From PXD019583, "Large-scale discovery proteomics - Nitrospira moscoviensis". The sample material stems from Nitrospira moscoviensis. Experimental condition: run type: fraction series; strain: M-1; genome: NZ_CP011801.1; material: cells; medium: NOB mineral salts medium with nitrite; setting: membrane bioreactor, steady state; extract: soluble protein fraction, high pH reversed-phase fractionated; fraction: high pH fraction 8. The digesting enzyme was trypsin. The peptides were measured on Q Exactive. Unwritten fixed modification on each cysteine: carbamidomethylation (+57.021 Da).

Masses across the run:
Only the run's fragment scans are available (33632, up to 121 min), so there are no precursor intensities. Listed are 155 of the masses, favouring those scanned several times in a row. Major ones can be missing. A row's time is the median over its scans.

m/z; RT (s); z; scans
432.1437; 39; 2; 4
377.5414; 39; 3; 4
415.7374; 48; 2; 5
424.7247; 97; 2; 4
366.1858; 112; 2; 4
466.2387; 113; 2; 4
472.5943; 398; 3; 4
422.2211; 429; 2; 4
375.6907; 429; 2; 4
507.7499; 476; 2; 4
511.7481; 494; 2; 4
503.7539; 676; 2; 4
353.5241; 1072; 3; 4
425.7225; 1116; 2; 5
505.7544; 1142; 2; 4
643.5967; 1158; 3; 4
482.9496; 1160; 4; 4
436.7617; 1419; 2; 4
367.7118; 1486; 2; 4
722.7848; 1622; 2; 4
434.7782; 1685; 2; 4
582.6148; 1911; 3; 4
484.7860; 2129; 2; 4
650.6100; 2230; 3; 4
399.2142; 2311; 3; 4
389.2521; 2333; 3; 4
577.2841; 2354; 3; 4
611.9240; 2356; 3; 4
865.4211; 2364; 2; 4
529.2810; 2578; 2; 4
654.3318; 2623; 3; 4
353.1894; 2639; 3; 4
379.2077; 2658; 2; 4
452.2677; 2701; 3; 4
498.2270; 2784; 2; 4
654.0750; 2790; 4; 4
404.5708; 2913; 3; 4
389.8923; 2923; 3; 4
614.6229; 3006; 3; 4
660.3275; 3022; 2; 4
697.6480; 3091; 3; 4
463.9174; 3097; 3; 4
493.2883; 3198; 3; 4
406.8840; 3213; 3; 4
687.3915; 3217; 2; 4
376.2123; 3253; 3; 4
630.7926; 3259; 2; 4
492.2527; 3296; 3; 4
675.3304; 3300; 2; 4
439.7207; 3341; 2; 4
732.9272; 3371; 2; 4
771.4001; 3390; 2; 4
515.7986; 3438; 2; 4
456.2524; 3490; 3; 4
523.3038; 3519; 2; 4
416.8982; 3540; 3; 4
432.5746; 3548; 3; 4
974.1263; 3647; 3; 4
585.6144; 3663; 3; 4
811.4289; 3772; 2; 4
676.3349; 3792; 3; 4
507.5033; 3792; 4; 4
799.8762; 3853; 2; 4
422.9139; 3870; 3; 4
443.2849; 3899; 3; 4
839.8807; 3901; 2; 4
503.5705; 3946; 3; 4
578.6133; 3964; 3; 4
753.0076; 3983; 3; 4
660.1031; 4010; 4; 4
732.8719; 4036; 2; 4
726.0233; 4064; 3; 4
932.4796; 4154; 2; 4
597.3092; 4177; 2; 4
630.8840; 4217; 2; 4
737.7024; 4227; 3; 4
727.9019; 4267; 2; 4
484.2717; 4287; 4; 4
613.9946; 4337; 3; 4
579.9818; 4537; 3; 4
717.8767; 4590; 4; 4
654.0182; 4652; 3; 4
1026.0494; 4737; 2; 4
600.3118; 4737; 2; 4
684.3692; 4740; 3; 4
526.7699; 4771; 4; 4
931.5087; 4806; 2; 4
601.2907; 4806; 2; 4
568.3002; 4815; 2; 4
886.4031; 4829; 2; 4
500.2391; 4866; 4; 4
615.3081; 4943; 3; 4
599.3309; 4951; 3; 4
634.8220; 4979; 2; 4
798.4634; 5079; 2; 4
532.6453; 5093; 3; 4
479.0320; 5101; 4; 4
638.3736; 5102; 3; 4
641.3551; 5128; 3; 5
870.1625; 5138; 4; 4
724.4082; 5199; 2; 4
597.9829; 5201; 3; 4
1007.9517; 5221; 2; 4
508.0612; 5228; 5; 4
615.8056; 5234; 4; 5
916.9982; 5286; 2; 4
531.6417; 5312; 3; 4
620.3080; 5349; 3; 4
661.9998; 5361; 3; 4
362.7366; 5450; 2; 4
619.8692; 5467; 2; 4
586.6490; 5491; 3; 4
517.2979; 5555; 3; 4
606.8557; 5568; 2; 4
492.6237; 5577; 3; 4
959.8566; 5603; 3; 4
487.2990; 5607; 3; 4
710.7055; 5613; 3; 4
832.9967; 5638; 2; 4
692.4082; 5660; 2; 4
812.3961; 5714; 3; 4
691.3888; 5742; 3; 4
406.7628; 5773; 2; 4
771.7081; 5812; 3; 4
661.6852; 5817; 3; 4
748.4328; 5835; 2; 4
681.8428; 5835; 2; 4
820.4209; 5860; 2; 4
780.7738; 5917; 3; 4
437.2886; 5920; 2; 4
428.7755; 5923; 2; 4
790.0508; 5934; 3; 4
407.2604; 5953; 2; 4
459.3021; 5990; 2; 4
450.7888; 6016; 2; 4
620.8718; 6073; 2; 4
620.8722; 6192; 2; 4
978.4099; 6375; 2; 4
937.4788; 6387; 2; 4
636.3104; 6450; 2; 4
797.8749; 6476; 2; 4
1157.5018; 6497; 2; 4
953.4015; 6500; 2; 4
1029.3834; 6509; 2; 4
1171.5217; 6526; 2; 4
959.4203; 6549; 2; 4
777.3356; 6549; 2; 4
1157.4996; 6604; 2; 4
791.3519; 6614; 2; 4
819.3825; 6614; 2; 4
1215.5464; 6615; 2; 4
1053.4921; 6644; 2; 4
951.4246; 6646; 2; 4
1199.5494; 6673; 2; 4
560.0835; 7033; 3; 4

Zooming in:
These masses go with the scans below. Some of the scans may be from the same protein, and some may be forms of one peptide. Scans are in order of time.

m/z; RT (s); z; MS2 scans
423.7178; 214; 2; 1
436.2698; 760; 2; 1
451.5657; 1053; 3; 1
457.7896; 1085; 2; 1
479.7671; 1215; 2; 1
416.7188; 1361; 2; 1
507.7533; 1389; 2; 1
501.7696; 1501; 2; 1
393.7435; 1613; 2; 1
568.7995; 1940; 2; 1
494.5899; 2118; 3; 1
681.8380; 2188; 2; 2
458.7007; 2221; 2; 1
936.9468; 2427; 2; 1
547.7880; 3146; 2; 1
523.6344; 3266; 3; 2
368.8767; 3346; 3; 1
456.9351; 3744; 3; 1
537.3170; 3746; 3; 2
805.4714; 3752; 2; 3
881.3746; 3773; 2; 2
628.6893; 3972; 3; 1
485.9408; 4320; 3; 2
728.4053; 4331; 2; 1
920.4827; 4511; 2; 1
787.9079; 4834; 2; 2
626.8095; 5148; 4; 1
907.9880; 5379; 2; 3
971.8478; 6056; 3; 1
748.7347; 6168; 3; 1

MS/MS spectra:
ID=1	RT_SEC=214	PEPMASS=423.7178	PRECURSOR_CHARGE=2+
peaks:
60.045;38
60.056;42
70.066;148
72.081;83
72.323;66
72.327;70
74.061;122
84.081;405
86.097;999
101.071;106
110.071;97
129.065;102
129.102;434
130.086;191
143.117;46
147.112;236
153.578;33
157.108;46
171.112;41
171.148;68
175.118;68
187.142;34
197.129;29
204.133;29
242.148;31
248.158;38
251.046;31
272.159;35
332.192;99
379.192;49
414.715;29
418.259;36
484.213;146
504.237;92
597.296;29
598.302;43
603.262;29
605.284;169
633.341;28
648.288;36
Suggested sequence: AGLTGDGQK
Chance of being right: 0.99
Source protein: ATP phosphoribosyltransferase regulatory subunit (hisZ, A0A0K2GGU9)
Matched peaks:
147.112: y1
332.192: y3
504.237: y5
605.284: y6
129.065: b2
242.148: b3
129.102: y1-H2O
130.086: y1-NH3
379.192: y8-H2O^2+
101.071: a2
414.715: p-H2O^2+
143.117: int GL-CO
171.112: int GL
272.159: int GLT
74.061: T immonium
84.081: K-NH3 immonium
86.097: L/I immonium

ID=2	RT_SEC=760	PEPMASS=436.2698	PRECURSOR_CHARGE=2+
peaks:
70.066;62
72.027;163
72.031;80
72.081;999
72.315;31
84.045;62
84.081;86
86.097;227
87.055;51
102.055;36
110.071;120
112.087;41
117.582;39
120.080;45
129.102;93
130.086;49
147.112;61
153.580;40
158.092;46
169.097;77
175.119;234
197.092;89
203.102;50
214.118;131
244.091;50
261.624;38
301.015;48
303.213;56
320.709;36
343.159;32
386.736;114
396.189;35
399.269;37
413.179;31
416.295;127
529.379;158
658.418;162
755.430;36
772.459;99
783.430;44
Suggested sequence: VNELLKR
Chance of being right: 0.99
Source protein: Aspartyl/glutamyl-tRNA(Asn/Gln) amidotransferase subunit B (gatB, A0A0K2GFU3)
Matched peaks:
175.119: y1
303.213: y2
416.295: y3
529.379: y4
658.418: y5
772.459: y6
386.736: y6^2+
214.118: b2
343.159: b3
158.092: y1-NH3
399.269: y3-NH3
320.709: y5-H2O^2+
755.430: y6-NH3
197.092: b2-NH3
244.091: int NE
72.081: V immonium
84.045: E-H2O immonium
84.081: K-NH3 immonium
86.097: L/I immonium
87.055: N immonium
102.055: E immonium
112.087: R-NH3 immonium

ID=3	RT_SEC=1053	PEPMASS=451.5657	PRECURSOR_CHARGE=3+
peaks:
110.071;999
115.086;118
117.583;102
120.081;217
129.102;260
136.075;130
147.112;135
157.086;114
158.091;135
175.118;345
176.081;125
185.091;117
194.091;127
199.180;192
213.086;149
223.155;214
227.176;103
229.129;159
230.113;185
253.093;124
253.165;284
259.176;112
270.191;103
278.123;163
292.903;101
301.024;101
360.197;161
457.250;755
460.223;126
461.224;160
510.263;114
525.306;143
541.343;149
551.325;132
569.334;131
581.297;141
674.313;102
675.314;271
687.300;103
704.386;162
Suggested sequence: IRPTTPDDPQGR
Chance of being right: 0.99
Source protein: Uncharacterized protein (NITMOv2_0005, A0A0K2G6I1)
Matched peaks:
175.118: y1
360.197: y3
457.250: y4
229.129: y4^2+
687.300: y6
270.191: b2
569.334: b5
158.091: y1-NH3
253.165: b2-NH3
551.325: b5-H2O
541.343: a5

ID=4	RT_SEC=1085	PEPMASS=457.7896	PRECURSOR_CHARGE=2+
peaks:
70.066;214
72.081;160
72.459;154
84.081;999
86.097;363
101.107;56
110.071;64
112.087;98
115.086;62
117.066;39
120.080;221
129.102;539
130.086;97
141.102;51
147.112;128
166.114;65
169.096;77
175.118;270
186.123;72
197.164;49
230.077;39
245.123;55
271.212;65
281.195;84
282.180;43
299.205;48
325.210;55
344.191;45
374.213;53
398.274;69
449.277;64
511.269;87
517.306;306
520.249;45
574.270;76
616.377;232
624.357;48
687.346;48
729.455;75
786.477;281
Suggested sequence: KGIVGVVSR
Chance of being right: 0.99
Source protein: Succinate--CoA ligase [ADP-forming] subunit alpha (sucD, A0A0K2G850)
Matched peaks:
175.118: y1
517.306: y5
616.377: y6
729.455: y7
786.477: y8
186.123: b2
299.205: b3
398.274: b4
245.123: y2-NH3
344.191: y3-NH3
169.096: b2-NH3
281.195: b3-H2O
282.180: b3-NH3
101.107: a1
271.212: a3
449.277: p-NH3^2+
72.081: V immonium
84.081: K-NH3 immonium
86.097: L/I immonium
112.087: R-NH3 immonium

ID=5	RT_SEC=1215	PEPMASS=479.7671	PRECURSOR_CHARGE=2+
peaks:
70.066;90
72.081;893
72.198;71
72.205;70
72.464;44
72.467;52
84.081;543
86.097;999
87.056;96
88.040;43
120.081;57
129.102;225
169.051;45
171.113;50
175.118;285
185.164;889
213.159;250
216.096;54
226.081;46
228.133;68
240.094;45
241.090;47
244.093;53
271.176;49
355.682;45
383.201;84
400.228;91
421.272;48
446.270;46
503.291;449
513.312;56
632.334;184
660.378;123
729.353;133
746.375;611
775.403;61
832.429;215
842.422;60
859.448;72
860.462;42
Suggested sequence: VLNEGGTIR
Chance of being right: 0.99
Source protein: Aspartyl/glutamyl-tRNA(Asn/Gln) amidotransferase subunit B (gatB, A0A0K2GFU3)
Matched peaks:
175.118: y1
446.270: y4
503.291: y5
632.334: y6
746.375: y7
213.159: b2
271.176: y2-NH3
729.353: y7-NH3
185.164: a2
216.096: int GGT
226.081: int NE-H2O
228.133: int LN
244.093: int NE
72.081: V immonium
86.097: L/I immonium
87.056: N immonium
Further peaks fit a co-eluting peptide: KGDFLPQR [z=2] - y3 400.228, y4 513.312, y5 660.378, y6 775.403, y7 832.429

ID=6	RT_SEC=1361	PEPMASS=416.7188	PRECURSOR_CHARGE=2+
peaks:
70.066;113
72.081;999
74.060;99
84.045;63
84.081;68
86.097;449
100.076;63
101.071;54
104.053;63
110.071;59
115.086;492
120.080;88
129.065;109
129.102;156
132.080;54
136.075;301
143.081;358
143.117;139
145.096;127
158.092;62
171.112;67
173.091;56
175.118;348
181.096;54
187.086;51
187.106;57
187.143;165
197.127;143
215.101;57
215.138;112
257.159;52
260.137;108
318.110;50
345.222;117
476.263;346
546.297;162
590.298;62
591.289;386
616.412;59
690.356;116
Suggested sequence: AAVDMAVR
Chance of being right: 0.99
Source protein: Aspartyl/glutamyl-tRNA(Asn/Gln) amidotransferase subunit B (gatB, A0A0K2GFU3)
Matched peaks:
175.118: y1
345.222: y3
476.263: y4
591.289: y5
690.356: y6
143.081: b2
158.092: y1-NH3
257.159: y2-NH3
115.086: a2
143.117: int AV-CO
171.112: int AV
187.106: int VD-CO
215.101: int VD
318.110: int DMA
72.081: V immonium
104.053: M immonium

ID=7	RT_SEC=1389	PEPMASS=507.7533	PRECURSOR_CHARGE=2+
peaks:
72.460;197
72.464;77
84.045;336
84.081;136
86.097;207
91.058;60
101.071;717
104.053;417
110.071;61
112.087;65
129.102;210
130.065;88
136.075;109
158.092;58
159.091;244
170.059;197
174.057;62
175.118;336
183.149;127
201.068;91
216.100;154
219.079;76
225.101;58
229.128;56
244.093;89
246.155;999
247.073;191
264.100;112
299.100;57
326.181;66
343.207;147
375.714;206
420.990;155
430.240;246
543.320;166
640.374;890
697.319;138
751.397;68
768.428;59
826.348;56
Suggested sequence: MDQPISPAR
Chance of being right: 0.99
Source protein: Uncharacterized protein (NITMOv2_0005, A0A0K2G6I1)
Matched peaks:
175.118: y1
246.155: y2
343.207: y3
430.240: y4
543.320: y5
640.374: y6
768.428: y7
247.073: b2
158.092: y1-NH3
229.128: y2-NH3
326.181: y3-NH3
751.397: y7-NH3
375.714: y7-H2O^2+
219.079: a2
244.093: int DQ
84.045: Q-NH3 immonium
86.097: L/I immonium
101.071: Q immonium
104.053: M immonium
112.087: R-NH3 immonium

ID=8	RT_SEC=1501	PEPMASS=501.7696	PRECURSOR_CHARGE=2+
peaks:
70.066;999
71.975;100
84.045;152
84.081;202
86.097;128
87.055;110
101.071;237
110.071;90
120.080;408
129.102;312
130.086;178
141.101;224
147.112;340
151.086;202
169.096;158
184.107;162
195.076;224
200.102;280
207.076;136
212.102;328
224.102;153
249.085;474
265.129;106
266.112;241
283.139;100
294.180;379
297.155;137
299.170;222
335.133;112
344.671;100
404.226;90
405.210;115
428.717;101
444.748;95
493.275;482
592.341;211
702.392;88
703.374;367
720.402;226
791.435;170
Suggested sequence: NPAQVAQFK
Chance of being right: 0.99
Source protein: Aspartyl/glutamyl-tRNA(Asn/Gln) amidotransferase subunit B (gatB, A0A0K2GFU3)
Matched peaks:
147.112: y1
294.180: y2
493.275: y4
592.341: y5
720.402: y6
791.435: y7
444.748: y8^2+
212.102: b2
283.139: b3
129.102: y1-H2O
130.086: y1-NH3
404.226: y3-H2O
405.210: y3-NH3
703.374: y6-NH3
195.076: b2-NH3
265.129: b3-H2O
266.112: b3-NH3
87.055: a1
184.107: a2
141.101: int PA-CO
169.096: int PA
200.102: int AQ
297.155: int PAQ
299.170: int AQV
70.066: P immonium
84.045: Q-NH3 immonium
84.081: K-NH3 immonium
101.071: Q immonium
120.080: F immonium

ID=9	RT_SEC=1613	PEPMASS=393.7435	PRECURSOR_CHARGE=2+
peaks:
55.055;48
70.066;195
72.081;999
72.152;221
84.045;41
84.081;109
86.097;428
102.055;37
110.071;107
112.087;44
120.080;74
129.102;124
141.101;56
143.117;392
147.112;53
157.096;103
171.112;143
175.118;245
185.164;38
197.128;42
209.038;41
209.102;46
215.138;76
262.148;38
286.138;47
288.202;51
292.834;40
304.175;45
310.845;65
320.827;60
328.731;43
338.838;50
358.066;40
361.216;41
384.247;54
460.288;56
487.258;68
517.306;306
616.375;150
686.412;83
Compared with scan 4, the neutral mass is about 128.09 Da lighter. Recurring here: that scan's y1, y5 and y6. Moved by the same mass: that scan's b3 to 171.112 (b2 here).
Suggested sequence: GIVGVVSR
Chance of being right: 0.99
Source protein: Succinate--CoA ligase [ADP-forming] subunit alpha (sucD, A0A0K2G850)
Matched peaks:
175.118: y1
262.148: y2
361.216: y3
460.288: y4
517.306: y5
616.375: y6
171.112: b2
143.117: a2
129.102: int VG-CO
157.096: int VG
72.081: V immonium
86.097: L/I immonium
112.087: R-NH3 immonium

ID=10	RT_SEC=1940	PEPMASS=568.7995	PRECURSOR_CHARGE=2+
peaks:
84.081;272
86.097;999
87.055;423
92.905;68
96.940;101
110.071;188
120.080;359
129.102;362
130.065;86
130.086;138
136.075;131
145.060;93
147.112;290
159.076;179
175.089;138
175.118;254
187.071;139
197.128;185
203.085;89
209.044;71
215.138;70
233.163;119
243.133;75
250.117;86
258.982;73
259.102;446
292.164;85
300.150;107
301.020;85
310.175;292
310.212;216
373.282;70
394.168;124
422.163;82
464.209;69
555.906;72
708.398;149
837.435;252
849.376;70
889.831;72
Suggested sequence: DAIEYEIKR
Chance of being right: 0.95
Source protein: Aspartyl/glutamyl-tRNA(Asn/Gln) amidotransferase subunit B (gatB, A0A0K2GFU3)
Matched peaks:
175.118: y1
708.398: y5
837.435: y6
187.071: b2
300.150: b3
159.076: a2
84.081: K-NH3 immonium
86.097: L/I immonium
136.075: Y immonium

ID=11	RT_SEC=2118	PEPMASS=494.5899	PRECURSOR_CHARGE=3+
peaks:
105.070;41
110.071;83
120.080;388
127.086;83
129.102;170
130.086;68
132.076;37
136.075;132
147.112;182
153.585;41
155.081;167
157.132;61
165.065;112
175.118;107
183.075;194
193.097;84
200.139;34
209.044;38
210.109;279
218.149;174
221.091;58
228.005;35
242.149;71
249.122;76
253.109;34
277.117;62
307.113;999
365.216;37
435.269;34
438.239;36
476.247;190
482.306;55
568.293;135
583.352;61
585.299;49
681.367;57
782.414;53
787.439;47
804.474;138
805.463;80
Suggested sequence: AGLALNCTIAAHNR
Chance of being right: 0.90
Source protein: Aspartyl/glutamyl-tRNA(Asn/Gln) amidotransferase subunit B (gatB, A0A0K2GFU3)
Matched peaks:
175.118: y1
568.293: y5
681.367: y6
782.414: y7
585.299: y10^2+
242.149: b3
110.071: H immonium

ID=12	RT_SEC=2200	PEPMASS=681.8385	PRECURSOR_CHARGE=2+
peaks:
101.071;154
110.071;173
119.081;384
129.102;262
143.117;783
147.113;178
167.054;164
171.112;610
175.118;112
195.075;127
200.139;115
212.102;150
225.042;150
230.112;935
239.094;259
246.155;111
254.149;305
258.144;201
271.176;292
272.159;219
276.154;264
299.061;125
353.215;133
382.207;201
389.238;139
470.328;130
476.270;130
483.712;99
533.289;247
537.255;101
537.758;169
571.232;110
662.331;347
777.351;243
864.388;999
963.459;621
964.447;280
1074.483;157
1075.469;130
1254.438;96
Suggested sequence: GLTQVSDEGSLEK
Chance of being right: 0.99
Source protein: Aspartyl/glutamyl-tRNA(Asn/Gln) amidotransferase subunit B (gatB, A0A0K2GFU3)
Matched peaks:
147.113: y1
276.154: y2
389.238: y3
476.270: y4
533.289: y5
662.331: y6
777.351: y7
864.388: y8
963.459: y9
171.112: b2
272.159: b3
129.102: y1-H2O
258.144: y2-H2O
1074.483: y10-NH3
537.255: y10-H2O^2+
254.149: b3-H2O
382.207: b4-H2O
143.117: a2
212.102: int TQ-H2O
230.112: int TQ
101.071: Q immonium

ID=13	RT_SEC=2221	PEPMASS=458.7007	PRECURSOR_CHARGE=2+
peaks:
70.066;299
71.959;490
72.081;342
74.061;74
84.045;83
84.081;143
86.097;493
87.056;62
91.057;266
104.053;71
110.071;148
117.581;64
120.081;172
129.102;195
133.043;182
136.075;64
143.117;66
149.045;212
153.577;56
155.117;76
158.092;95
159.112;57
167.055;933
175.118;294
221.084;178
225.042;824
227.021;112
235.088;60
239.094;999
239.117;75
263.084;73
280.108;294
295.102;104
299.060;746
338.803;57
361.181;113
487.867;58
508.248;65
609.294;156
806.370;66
Suggested sequence: CFTFADR
Chance of being right: 0.98
Source protein: ATP phosphoribosyltransferase regulatory subunit (hisZ, A0A0K2GGU9)
Matched peaks:
175.118: y1
361.181: y3
508.248: y4
609.294: y5
158.092: y1-NH3
133.043: a1
280.108: a2
74.061: T immonium
120.081: F immonium

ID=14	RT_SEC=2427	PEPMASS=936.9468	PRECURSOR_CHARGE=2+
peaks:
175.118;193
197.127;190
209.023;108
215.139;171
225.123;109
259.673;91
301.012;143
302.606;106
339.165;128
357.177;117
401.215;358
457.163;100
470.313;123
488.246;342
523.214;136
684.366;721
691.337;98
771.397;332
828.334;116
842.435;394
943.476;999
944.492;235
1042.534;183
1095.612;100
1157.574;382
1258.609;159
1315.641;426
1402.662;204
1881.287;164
Suggested sequence: ELNNSGTDVTASPVSPER
Chance of being right: 0.99
Source protein: Aspartyl/glutamyl-tRNA(Asn/Gln) amidotransferase subunit B (gatB, A0A0K2GFU3)
Matched peaks:
175.118: y1
401.215: y3
488.246: y4
684.366: y6
771.397: y7
842.435: y8
943.476: y9
1042.534: y10
1157.574: y11
1258.609: y12
1315.641: y13
1402.662: y14
357.177: b3
225.123: b2-H2O
339.165: b3-H2O
215.139: a2
197.127: int PV

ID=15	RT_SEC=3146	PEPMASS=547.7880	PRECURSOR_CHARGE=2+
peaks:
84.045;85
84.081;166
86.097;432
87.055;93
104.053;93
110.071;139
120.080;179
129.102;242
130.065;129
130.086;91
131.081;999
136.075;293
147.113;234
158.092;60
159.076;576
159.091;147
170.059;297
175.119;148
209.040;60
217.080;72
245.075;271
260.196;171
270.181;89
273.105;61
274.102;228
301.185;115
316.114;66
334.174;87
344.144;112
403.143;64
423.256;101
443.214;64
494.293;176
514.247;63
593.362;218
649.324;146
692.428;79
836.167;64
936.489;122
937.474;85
Suggested sequence: SADEVVAYLK
Chance of being right: 0.99
Source protein: Aspartyl/glutamyl-tRNA(Asn/Gln) amidotransferase subunit B (gatB, A0A0K2GFU3)
Matched peaks:
147.113: y1
260.196: y2
423.256: y3
494.293: y4
593.362: y5
692.428: y6
936.489: y8
159.076: b2
274.102: b3
403.143: b4
129.102: y1-H2O
130.086: y1-NH3
131.081: a2
217.080: int DE-CO
245.075: int DE
270.181: int VVA
316.114: int ADE
334.174: int VAY
344.144: int DEV
443.214: int DEVV
84.045: E-H2O immonium
84.081: K-NH3 immonium
86.097: L/I immonium
136.075: Y immonium

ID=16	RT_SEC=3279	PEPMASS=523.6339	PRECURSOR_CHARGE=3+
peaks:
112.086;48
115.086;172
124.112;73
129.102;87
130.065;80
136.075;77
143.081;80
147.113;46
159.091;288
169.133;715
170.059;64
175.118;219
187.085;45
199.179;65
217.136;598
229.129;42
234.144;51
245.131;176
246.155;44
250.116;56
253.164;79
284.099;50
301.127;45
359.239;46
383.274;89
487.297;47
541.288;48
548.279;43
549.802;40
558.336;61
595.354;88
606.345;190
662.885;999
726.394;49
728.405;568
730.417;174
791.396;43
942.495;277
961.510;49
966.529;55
Suggested sequence: IMLLRPDATAQIAR
Chance of being right: 0.99
Source protein: ATP phosphoribosyltransferase regulatory subunit (hisZ, A0A0K2GGU9)
Matched peaks:
175.118: y1
246.155: y2
359.239: y3
487.297: y4
558.336: y5
730.417: y7
942.495: y9
549.802: y10^2+
606.345: y11^2+
662.885: y12^2+
728.405: y13^2+
245.131: b2
229.129: y2-NH3
541.288: y10-NH3^2+
217.136: a2
383.274: int LLR
112.086: R-NH3 immonium

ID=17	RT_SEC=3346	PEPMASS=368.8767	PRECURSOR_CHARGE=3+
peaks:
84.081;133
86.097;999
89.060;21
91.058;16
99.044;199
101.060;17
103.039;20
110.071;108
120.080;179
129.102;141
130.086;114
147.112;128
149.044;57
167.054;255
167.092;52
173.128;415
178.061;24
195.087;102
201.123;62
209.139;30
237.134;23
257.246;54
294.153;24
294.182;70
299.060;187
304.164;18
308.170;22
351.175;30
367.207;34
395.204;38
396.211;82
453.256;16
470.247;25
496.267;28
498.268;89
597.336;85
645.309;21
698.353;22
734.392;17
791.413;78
Suggested sequence: ISLGHVGFFK
Chance of being right: 0.99
Source protein: ATP phosphoribosyltransferase regulatory subunit (hisZ, A0A0K2GGU9)
Matched peaks:
147.112: y1
294.182: y2
498.268: y4
597.336: y5
734.392: y6
791.413: y7
396.211: y7^2+
496.267: y9^2+
201.123: b2
129.102: y1-H2O
130.086: y1-NH3
173.128: a2
167.092: int GH-CO
195.087: int GH
209.139: int HV-CO
237.134: int HV
294.153: int GHV
304.164: int VGF
308.170: int LGH
351.175: int GHVG
395.204: int SLGH
84.081: K-NH3 immonium
86.097: L/I immonium
110.071: H immonium
120.080: F immonium

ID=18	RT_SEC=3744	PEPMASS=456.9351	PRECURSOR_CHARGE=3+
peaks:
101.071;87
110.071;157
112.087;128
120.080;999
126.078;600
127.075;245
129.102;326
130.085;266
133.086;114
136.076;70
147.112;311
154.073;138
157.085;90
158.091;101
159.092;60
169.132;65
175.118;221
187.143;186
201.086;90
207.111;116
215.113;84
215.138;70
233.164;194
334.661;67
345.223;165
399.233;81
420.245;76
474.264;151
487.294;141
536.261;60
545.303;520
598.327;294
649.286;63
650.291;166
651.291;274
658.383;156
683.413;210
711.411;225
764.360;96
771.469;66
Suggested sequence: RLEAQLLAEIGR
Chance of being right: 0.99
Source protein: ATP phosphoribosyltransferase regulatory subunit (hisZ, A0A0K2GGU9)
Matched peaks:
175.118: y1
345.223: y3
474.264: y4
545.303: y5
658.383: y6
771.469: y7
399.233: b3
598.327: b5
711.411: b6
158.091: y1-NH3
215.113: y2-NH3
683.413: a6
101.071: Q immonium
112.087: R-NH3 immonium

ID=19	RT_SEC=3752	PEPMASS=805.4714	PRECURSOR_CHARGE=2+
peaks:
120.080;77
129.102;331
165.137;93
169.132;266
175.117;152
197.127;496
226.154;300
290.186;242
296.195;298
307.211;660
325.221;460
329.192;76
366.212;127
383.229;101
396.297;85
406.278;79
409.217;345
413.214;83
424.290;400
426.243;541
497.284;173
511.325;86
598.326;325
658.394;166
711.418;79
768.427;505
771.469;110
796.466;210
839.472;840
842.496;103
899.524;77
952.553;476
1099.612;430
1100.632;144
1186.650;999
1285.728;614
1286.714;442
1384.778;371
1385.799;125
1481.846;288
Suggested sequence: KPVVSFIAGITAPPGR
Chance of being right: 0.99
Source protein: Succinate--CoA ligase [ADP-forming] subunit alpha (sucD, A0A0K2G850)
Matched peaks:
175.117: y1
329.192: y3
426.243: y4
497.284: y5
598.326: y6
711.418: y7
768.427: y8
839.472: y9
952.553: y10
1099.612: y11
1186.650: y12
1285.728: y13
1384.778: y14
1481.846: y15
226.154: b2
325.221: b3
424.290: b4
511.325: b5
658.394: b6
771.469: b7
899.524: b9
409.217: y4-NH3
307.211: b3-H2O
406.278: b4-H2O
396.297: a4
796.466: p-H2O^2+
169.132: int PV-CO
197.127: int PV
296.195: int PVV
383.229: int PVVS
120.080: F immonium

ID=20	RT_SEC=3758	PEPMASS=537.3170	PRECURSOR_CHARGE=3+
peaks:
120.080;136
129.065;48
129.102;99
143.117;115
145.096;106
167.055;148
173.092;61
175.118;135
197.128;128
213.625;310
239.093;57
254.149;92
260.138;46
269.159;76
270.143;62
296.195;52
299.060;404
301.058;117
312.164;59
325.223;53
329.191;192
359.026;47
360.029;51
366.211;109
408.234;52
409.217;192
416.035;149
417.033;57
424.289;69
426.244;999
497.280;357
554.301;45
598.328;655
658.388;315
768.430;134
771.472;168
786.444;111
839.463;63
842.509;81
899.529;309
The same neutral mass as scan 19, at another charge and at about the same time. Shared peaks include that scan's b9, y1, y3, y4, y5, y6, y8 and y9.
Suggested sequence: KPVVSFIAGITAPPGR
Chance of being right: 0.99
Source protein: Succinate--CoA ligase [ADP-forming] subunit alpha (sucD, A0A0K2G850)
Matched peaks:
175.118: y1
329.191: y3
426.244: y4
213.625: y4^2+
497.280: y5
598.328: y6
768.430: y8
839.463: y9
325.223: b3
424.289: b4
658.388: b6
771.472: b7
842.509: b8
899.529: b9
312.164: y3-NH3
408.234: y4-H2O
409.217: y4-NH3
129.065: int AG
145.096: int TA-CO
173.092: int TA
197.128: int PV
270.143: int TAP
296.195: int PVV
120.080: F immonium

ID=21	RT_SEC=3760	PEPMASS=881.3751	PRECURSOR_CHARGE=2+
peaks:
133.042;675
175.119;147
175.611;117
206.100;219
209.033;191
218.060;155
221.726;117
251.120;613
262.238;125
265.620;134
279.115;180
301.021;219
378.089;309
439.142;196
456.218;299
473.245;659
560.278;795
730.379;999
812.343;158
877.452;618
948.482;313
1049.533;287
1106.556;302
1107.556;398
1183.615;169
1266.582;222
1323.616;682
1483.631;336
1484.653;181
Suggested sequence: MFCGCGTAFGLSPNSR
Chance of being right: 0.99
Source protein: Aspartyl/glutamyl-tRNA(Asn/Gln) amidotransferase subunit B (gatB, A0A0K2GFU3)
Matched peaks:
175.119: y1
473.245: y4
560.278: y5
730.379: y7
877.452: y8
948.482: y9
1049.533: y10
1106.556: y11
1266.582: y12
1323.616: y13
1483.631: y14
279.115: b2
439.142: b3
456.218: y4-NH3
251.120: a2
218.060: int CG
378.089: int CGC
133.042: C(cam) immonium
1107.556: y11 M+1

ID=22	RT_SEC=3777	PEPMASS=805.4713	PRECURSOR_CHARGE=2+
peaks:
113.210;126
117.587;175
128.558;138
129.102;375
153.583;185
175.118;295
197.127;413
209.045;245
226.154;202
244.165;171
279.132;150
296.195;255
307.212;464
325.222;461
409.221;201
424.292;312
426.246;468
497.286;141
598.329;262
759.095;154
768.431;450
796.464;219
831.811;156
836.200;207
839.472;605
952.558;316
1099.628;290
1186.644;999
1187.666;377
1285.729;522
Same precursor as scan 19 and at about the same time. Shared peaks include that scan's y5, y6, y8, y9, y10, y11, y12 and y13.
Suggested sequence: KPVVSFIAGITAPPGR
Chance of being right: 0.99
Source protein: Succinate--CoA ligase [ADP-forming] subunit alpha (sucD, A0A0K2G850)
Matched peaks:
175.118: y1
426.246: y4
497.286: y5
598.329: y6
768.431: y8
839.472: y9
952.558: y10
1099.628: y11
1186.644: y12
1285.729: y13
226.154: b2
325.222: b3
424.292: b4
409.221: y4-NH3
307.212: b3-H2O
796.464: p-H2O^2+
197.127: int PV
296.195: int PVV

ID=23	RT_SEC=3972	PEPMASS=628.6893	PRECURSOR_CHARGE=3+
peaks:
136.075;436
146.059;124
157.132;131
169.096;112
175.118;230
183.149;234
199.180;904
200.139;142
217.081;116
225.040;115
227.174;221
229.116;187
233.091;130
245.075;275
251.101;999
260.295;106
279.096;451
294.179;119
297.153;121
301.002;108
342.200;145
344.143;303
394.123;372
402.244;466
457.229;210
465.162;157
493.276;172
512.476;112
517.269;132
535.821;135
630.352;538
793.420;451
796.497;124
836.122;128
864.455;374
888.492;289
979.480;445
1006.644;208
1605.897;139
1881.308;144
Suggested sequence: LIDEVLAKNPAQVAQFK
Chance of being right: 0.90
Source protein: Aspartyl/glutamyl-tRNA(Asn/Gln) amidotransferase subunit B (gatB, A0A0K2GFU3)
Matched peaks:
294.179: y2
493.276: y4
888.492: y8
227.174: b2
342.200: b3
199.180: a2
Further peaks fit a co-eluting peptide: DYDAYLDLNR [z=2] - y1 175.118, b2 279.096, b3 394.123, y3 402.244, b4 465.162, y4 517.269, y5 630.352, y6 793.420, y7 864.455, y8 979.480

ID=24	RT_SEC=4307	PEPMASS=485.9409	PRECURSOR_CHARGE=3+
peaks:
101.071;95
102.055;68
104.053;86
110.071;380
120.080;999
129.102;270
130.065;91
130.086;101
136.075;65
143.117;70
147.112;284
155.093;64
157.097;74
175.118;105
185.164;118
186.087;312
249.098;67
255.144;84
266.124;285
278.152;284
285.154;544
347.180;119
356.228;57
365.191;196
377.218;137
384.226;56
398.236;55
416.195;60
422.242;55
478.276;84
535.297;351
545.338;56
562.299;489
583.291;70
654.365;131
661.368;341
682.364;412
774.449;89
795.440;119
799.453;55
Suggested sequence: HQVLGFLVGQVMK
Chance of being right: 0.99
Source protein: Aspartyl/glutamyl-tRNA(Asn/Gln) amidotransferase subunit B (gatB, A0A0K2GFU3)
Matched peaks:
147.112: y1
278.152: y2
377.218: y3
562.299: y5
661.368: y6
774.449: y7
266.124: b2
365.191: b3
478.276: b4
535.297: b5
682.364: b6
795.440: b7
129.102: y1-H2O
130.086: y1-NH3
249.098: b2-NH3
347.180: b3-H2O
654.365: a6
157.097: int VG
186.087: int GQ
285.154: int VGQ
398.236: int QVLG
416.195: int GQVM
101.071: Q immonium
104.053: M immonium
110.071: H immonium
120.080: F immonium

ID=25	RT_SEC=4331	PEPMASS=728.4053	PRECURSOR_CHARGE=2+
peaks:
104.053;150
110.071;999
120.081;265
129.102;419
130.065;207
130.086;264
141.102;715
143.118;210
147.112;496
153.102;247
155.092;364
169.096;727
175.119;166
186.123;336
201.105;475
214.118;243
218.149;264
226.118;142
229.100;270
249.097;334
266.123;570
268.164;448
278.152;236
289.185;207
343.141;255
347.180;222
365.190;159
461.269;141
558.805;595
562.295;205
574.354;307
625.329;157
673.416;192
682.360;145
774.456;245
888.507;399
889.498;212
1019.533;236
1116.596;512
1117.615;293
The same neutral mass as scan 24, at another charge and at about the same time. Recurring here: scan 24's b2, b3, b6, y1, y2, y5 and y7.
Suggested sequence: HQVLGFLVGQVMK
Chance of being right: 0.95
Source protein: Aspartyl/glutamyl-tRNA(Asn/Gln) amidotransferase subunit B (gatB, A0A0K2GFU3)
Matched peaks:
147.112: y1
278.152: y2
562.295: y5
774.456: y7
461.269: y8^2+
266.123: b2
365.190: b3
682.360: b6
129.102: y1-H2O
130.086: y1-NH3
249.097: b2-NH3
347.180: b3-H2O
104.053: M immonium
110.071: H immonium
120.081: F immonium
Further peaks fit a co-eluting peptide: GLPAPMNTVLTAAAK [z=2] - y2 218.149, b3 268.164, y3 289.185, y6 574.354, y9 888.507, y11 1116.596

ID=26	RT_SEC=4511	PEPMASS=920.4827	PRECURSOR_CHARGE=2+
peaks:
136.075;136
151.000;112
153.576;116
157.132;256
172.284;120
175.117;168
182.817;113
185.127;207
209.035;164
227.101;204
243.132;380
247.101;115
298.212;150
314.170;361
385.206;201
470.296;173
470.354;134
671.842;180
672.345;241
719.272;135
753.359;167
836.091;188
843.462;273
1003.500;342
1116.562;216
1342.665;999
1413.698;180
Suggested sequence: AILEAPELCGQAEVLAR
Chance of being right: 0.99
Source protein: ATP phosphoribosyltransferase regulatory subunit (hisZ, A0A0K2GGU9)
Matched peaks:
175.117: y1
843.462: y8
1003.500: y9
1116.562: y10
1342.665: y12
671.842: y12^2+
1413.698: y13
185.127: b2
298.212: b3
157.132: a2
227.101: int PE
243.132: int LE
314.170: int LEA
672.345: y12^2+ M+1

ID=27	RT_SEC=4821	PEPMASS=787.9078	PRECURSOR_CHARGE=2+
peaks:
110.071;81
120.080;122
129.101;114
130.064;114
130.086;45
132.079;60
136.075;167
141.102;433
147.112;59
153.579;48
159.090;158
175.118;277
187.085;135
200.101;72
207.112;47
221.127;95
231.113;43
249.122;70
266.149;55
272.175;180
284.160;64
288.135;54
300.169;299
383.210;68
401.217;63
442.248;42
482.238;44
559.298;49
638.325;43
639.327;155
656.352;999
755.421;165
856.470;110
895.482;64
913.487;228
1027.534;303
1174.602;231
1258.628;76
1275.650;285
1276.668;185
Suggested sequence: LWNIERGETAVMR
Chance of being right: 0.90
Source protein: Aspartyl/glutamyl-tRNA(Asn/Gln) amidotransferase subunit B (gatB, A0A0K2GFU3)
Matched peaks:
175.118: y1
1275.650: y11
638.325: y11^2+
300.169: b2
559.298: y5-H2O
1258.628: y11-NH3
272.175: a2
159.090: W immonium

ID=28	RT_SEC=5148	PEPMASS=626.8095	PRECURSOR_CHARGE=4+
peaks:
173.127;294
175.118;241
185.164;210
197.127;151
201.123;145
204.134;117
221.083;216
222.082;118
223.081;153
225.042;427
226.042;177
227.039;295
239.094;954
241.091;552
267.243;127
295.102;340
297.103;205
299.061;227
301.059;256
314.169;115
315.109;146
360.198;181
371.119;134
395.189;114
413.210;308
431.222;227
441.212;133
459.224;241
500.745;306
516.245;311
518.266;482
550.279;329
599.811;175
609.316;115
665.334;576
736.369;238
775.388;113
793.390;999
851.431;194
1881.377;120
Suggested sequence: unassigned

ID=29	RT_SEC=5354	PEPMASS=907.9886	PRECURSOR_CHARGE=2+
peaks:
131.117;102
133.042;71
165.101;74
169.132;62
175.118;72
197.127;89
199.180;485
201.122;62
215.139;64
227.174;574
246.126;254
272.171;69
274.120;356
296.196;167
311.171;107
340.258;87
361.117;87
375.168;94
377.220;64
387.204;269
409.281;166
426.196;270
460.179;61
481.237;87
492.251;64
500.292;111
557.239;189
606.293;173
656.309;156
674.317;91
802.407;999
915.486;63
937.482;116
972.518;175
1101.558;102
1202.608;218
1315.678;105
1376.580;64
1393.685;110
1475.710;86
Suggested sequence: LIICITEGIPVNDMVK
Chance of being right: 0.99
Source protein: Succinate--CoA ligase [ADP-forming] subunit alpha (sucD, A0A0K2G850)
Matched peaks:
377.220: y3
492.251: y4
606.293: y5
802.407: y7
915.486: y8
972.518: y9
1101.558: y10
1202.608: y11
1315.678: y12
1475.710: y13
227.174: b2
340.258: b3
500.292: b4
199.180: a2
169.132: int PV-CO
197.127: int PV
215.139: int IT
246.126: int IC-CO
274.120: int IC
311.171: int PVN
361.117: int NDM
375.168: int CIT
387.204: int IIC
426.196: int PVND
557.239: int PVNDM
656.309: int PVNDMV
133.042: C(cam) immonium

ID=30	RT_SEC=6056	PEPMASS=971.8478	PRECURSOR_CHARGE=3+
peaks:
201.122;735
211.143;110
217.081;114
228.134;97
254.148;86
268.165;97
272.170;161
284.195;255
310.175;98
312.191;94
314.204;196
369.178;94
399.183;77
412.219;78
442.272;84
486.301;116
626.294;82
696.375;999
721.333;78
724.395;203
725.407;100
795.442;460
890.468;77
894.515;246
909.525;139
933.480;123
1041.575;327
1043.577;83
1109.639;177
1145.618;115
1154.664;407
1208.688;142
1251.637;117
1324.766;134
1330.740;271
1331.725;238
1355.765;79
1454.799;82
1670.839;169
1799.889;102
Suggested sequence: TVIATGSIADALEGCEGILFVVPSHVTR picked at isotope +1
Chance of being right: 0.90
Source protein: Glycerol-3-phosphate dehydrogenase [NAD(P)+] (gpsA, A0A0K2G7I1)
Matched peaks:
696.375: y6
795.442: y7
894.515: y8
1041.575: y9
1154.664: y10
1324.766: y12
1670.839: y15
1799.889: y16
201.122: b2
314.204: b3
725.407: b8-H2O
284.195: int VIA

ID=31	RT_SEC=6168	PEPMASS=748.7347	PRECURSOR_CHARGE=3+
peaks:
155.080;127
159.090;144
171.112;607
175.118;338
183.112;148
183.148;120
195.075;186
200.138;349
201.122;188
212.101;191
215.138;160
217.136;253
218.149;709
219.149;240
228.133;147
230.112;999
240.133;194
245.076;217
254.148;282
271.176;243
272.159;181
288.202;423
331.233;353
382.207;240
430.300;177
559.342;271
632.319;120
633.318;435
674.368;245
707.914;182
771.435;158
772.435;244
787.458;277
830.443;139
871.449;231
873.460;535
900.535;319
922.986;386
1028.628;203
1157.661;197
Compared with scan 12, this peptide measures about 881.52 Da heavier. Recurring here: that scan's b2 and b3. Moved by the same mass: that scan's y1 to 1028.628 (y9 here), y2 to 1157.661 (y10 here).
Suggested sequence: GLTQVSDEGSLEKLIDEVLAK
Chance of being right: 0.99
Source protein: Aspartyl/glutamyl-tRNA(Asn/Gln) amidotransferase subunit B (gatB, A0A0K2GFU3)
Matched peaks:
218.149: y2
331.233: y3
430.300: y4
559.342: y5
674.368: y6
787.458: y7
900.535: y8
1028.628: y9
1157.661: y10
707.914: y13^2+
772.435: y14^2+
873.460: y16^2+
922.986: y17^2+
171.112: b2
272.159: b3
200.138: y2-H2O
201.122: y2-NH3
254.148: b3-H2O
382.207: b4-H2O
212.101: int TQ-H2O
215.138: int LT
228.133: int QV
230.112: int TQ
245.076: int DE

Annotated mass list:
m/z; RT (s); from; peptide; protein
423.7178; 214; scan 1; AGLTGDGQK; hisZ
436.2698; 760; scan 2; VNELLKR; gatB
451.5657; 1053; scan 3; IRPTTPDDPQGR; Uncharacterized protein (A0A0K2G6I1)
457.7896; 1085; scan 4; KGIVGVVSR; sucD
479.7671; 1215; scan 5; VLNEGGTIR; gatB
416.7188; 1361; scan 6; AAVDMAVR; gatB
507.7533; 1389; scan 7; MDQPISPAR; Uncharacterized protein (A0A0K2G6I1)
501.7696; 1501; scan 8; NPAQVAQFK; gatB
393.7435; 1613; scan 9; GIVGVVSR; sucD
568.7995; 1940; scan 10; DAIEYEIKR; gatB
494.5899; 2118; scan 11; AGLALNCTIAAHNR; gatB
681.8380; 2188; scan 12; GLTQVSDEGSLEK; gatB
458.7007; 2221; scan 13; CFTFADR; hisZ
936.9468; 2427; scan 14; ELNNSGTDVTASPVSPER; gatB
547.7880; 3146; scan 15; SADEVVAYLK; gatB
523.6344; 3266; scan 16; IMLLRPDATAQIAR; hisZ
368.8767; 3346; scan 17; ISLGHVGFFK; hisZ
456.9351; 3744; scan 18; RLEAQLLAEIGR; hisZ
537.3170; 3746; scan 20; KPVVSFIAGITAPPGR; sucD
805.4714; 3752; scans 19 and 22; KPVVSFIAGITAPPGR; sucD
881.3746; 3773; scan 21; MFCGCGTAFGLSPNSR; gatB
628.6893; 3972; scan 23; LIDEVLAKNPAQVAQFK; gatB
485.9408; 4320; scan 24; HQVLGFLVGQVMK; gatB
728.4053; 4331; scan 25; HQVLGFLVGQVMK; gatB
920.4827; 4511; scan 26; AILEAPELCGQAEVLAR; hisZ
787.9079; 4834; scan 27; LWNIERGETAVMR; gatB
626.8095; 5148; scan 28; unknown; -
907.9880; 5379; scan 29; LIICITEGIPVNDMVK; sucD
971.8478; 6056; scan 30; TVIATGSIADALEGCEGILFVVPSHVTR picked at isotope +1; gpsA
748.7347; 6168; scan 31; GLTQVSDEGSLEKLIDEVLAK; gatB

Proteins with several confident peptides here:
- Scans 1, 13, 16, 17, 18 and 26: 6 peptides of ATP phosphoribosyltransferase regulatory subunit (hisZ, A0A0K2GGU9). These scans cover residues 18-29, 58-64, 69-82, 154-163, 169-177 and 207-223 of its 344 residues.
- Scans 2, 5, 6, 8, 10, 11, 12, 14, 15, 21, 23, 24, 25, 27 and 31: 14 peptides of Aspartyl/glutamyl-tRNA(Asn/Gln) amidotransferase subunit B (gatB, A0A0K2GFU3). These scans cover residues 21-36, 54-75, 161-170, 224-232, 236-244, 249-261, 353-370, 410-439, 443-455 and 466-472 of its 476 residues.
- Scans 3 and 7: 2 peptides of Uncharacterized protein (NITMOv2_0005, A0A0K2G6I1). These scans cover residues 1-9 and 96-107 of its 189 residues.
- Scans 4, 9, 19, 20, 22 and 29: 4 peptides of Succinate--CoA ligase [ADP-forming] subunit alpha (sucD, A0A0K2G850). These scans cover residues 92-107, 145-153 and 228-243 of its 290 residues.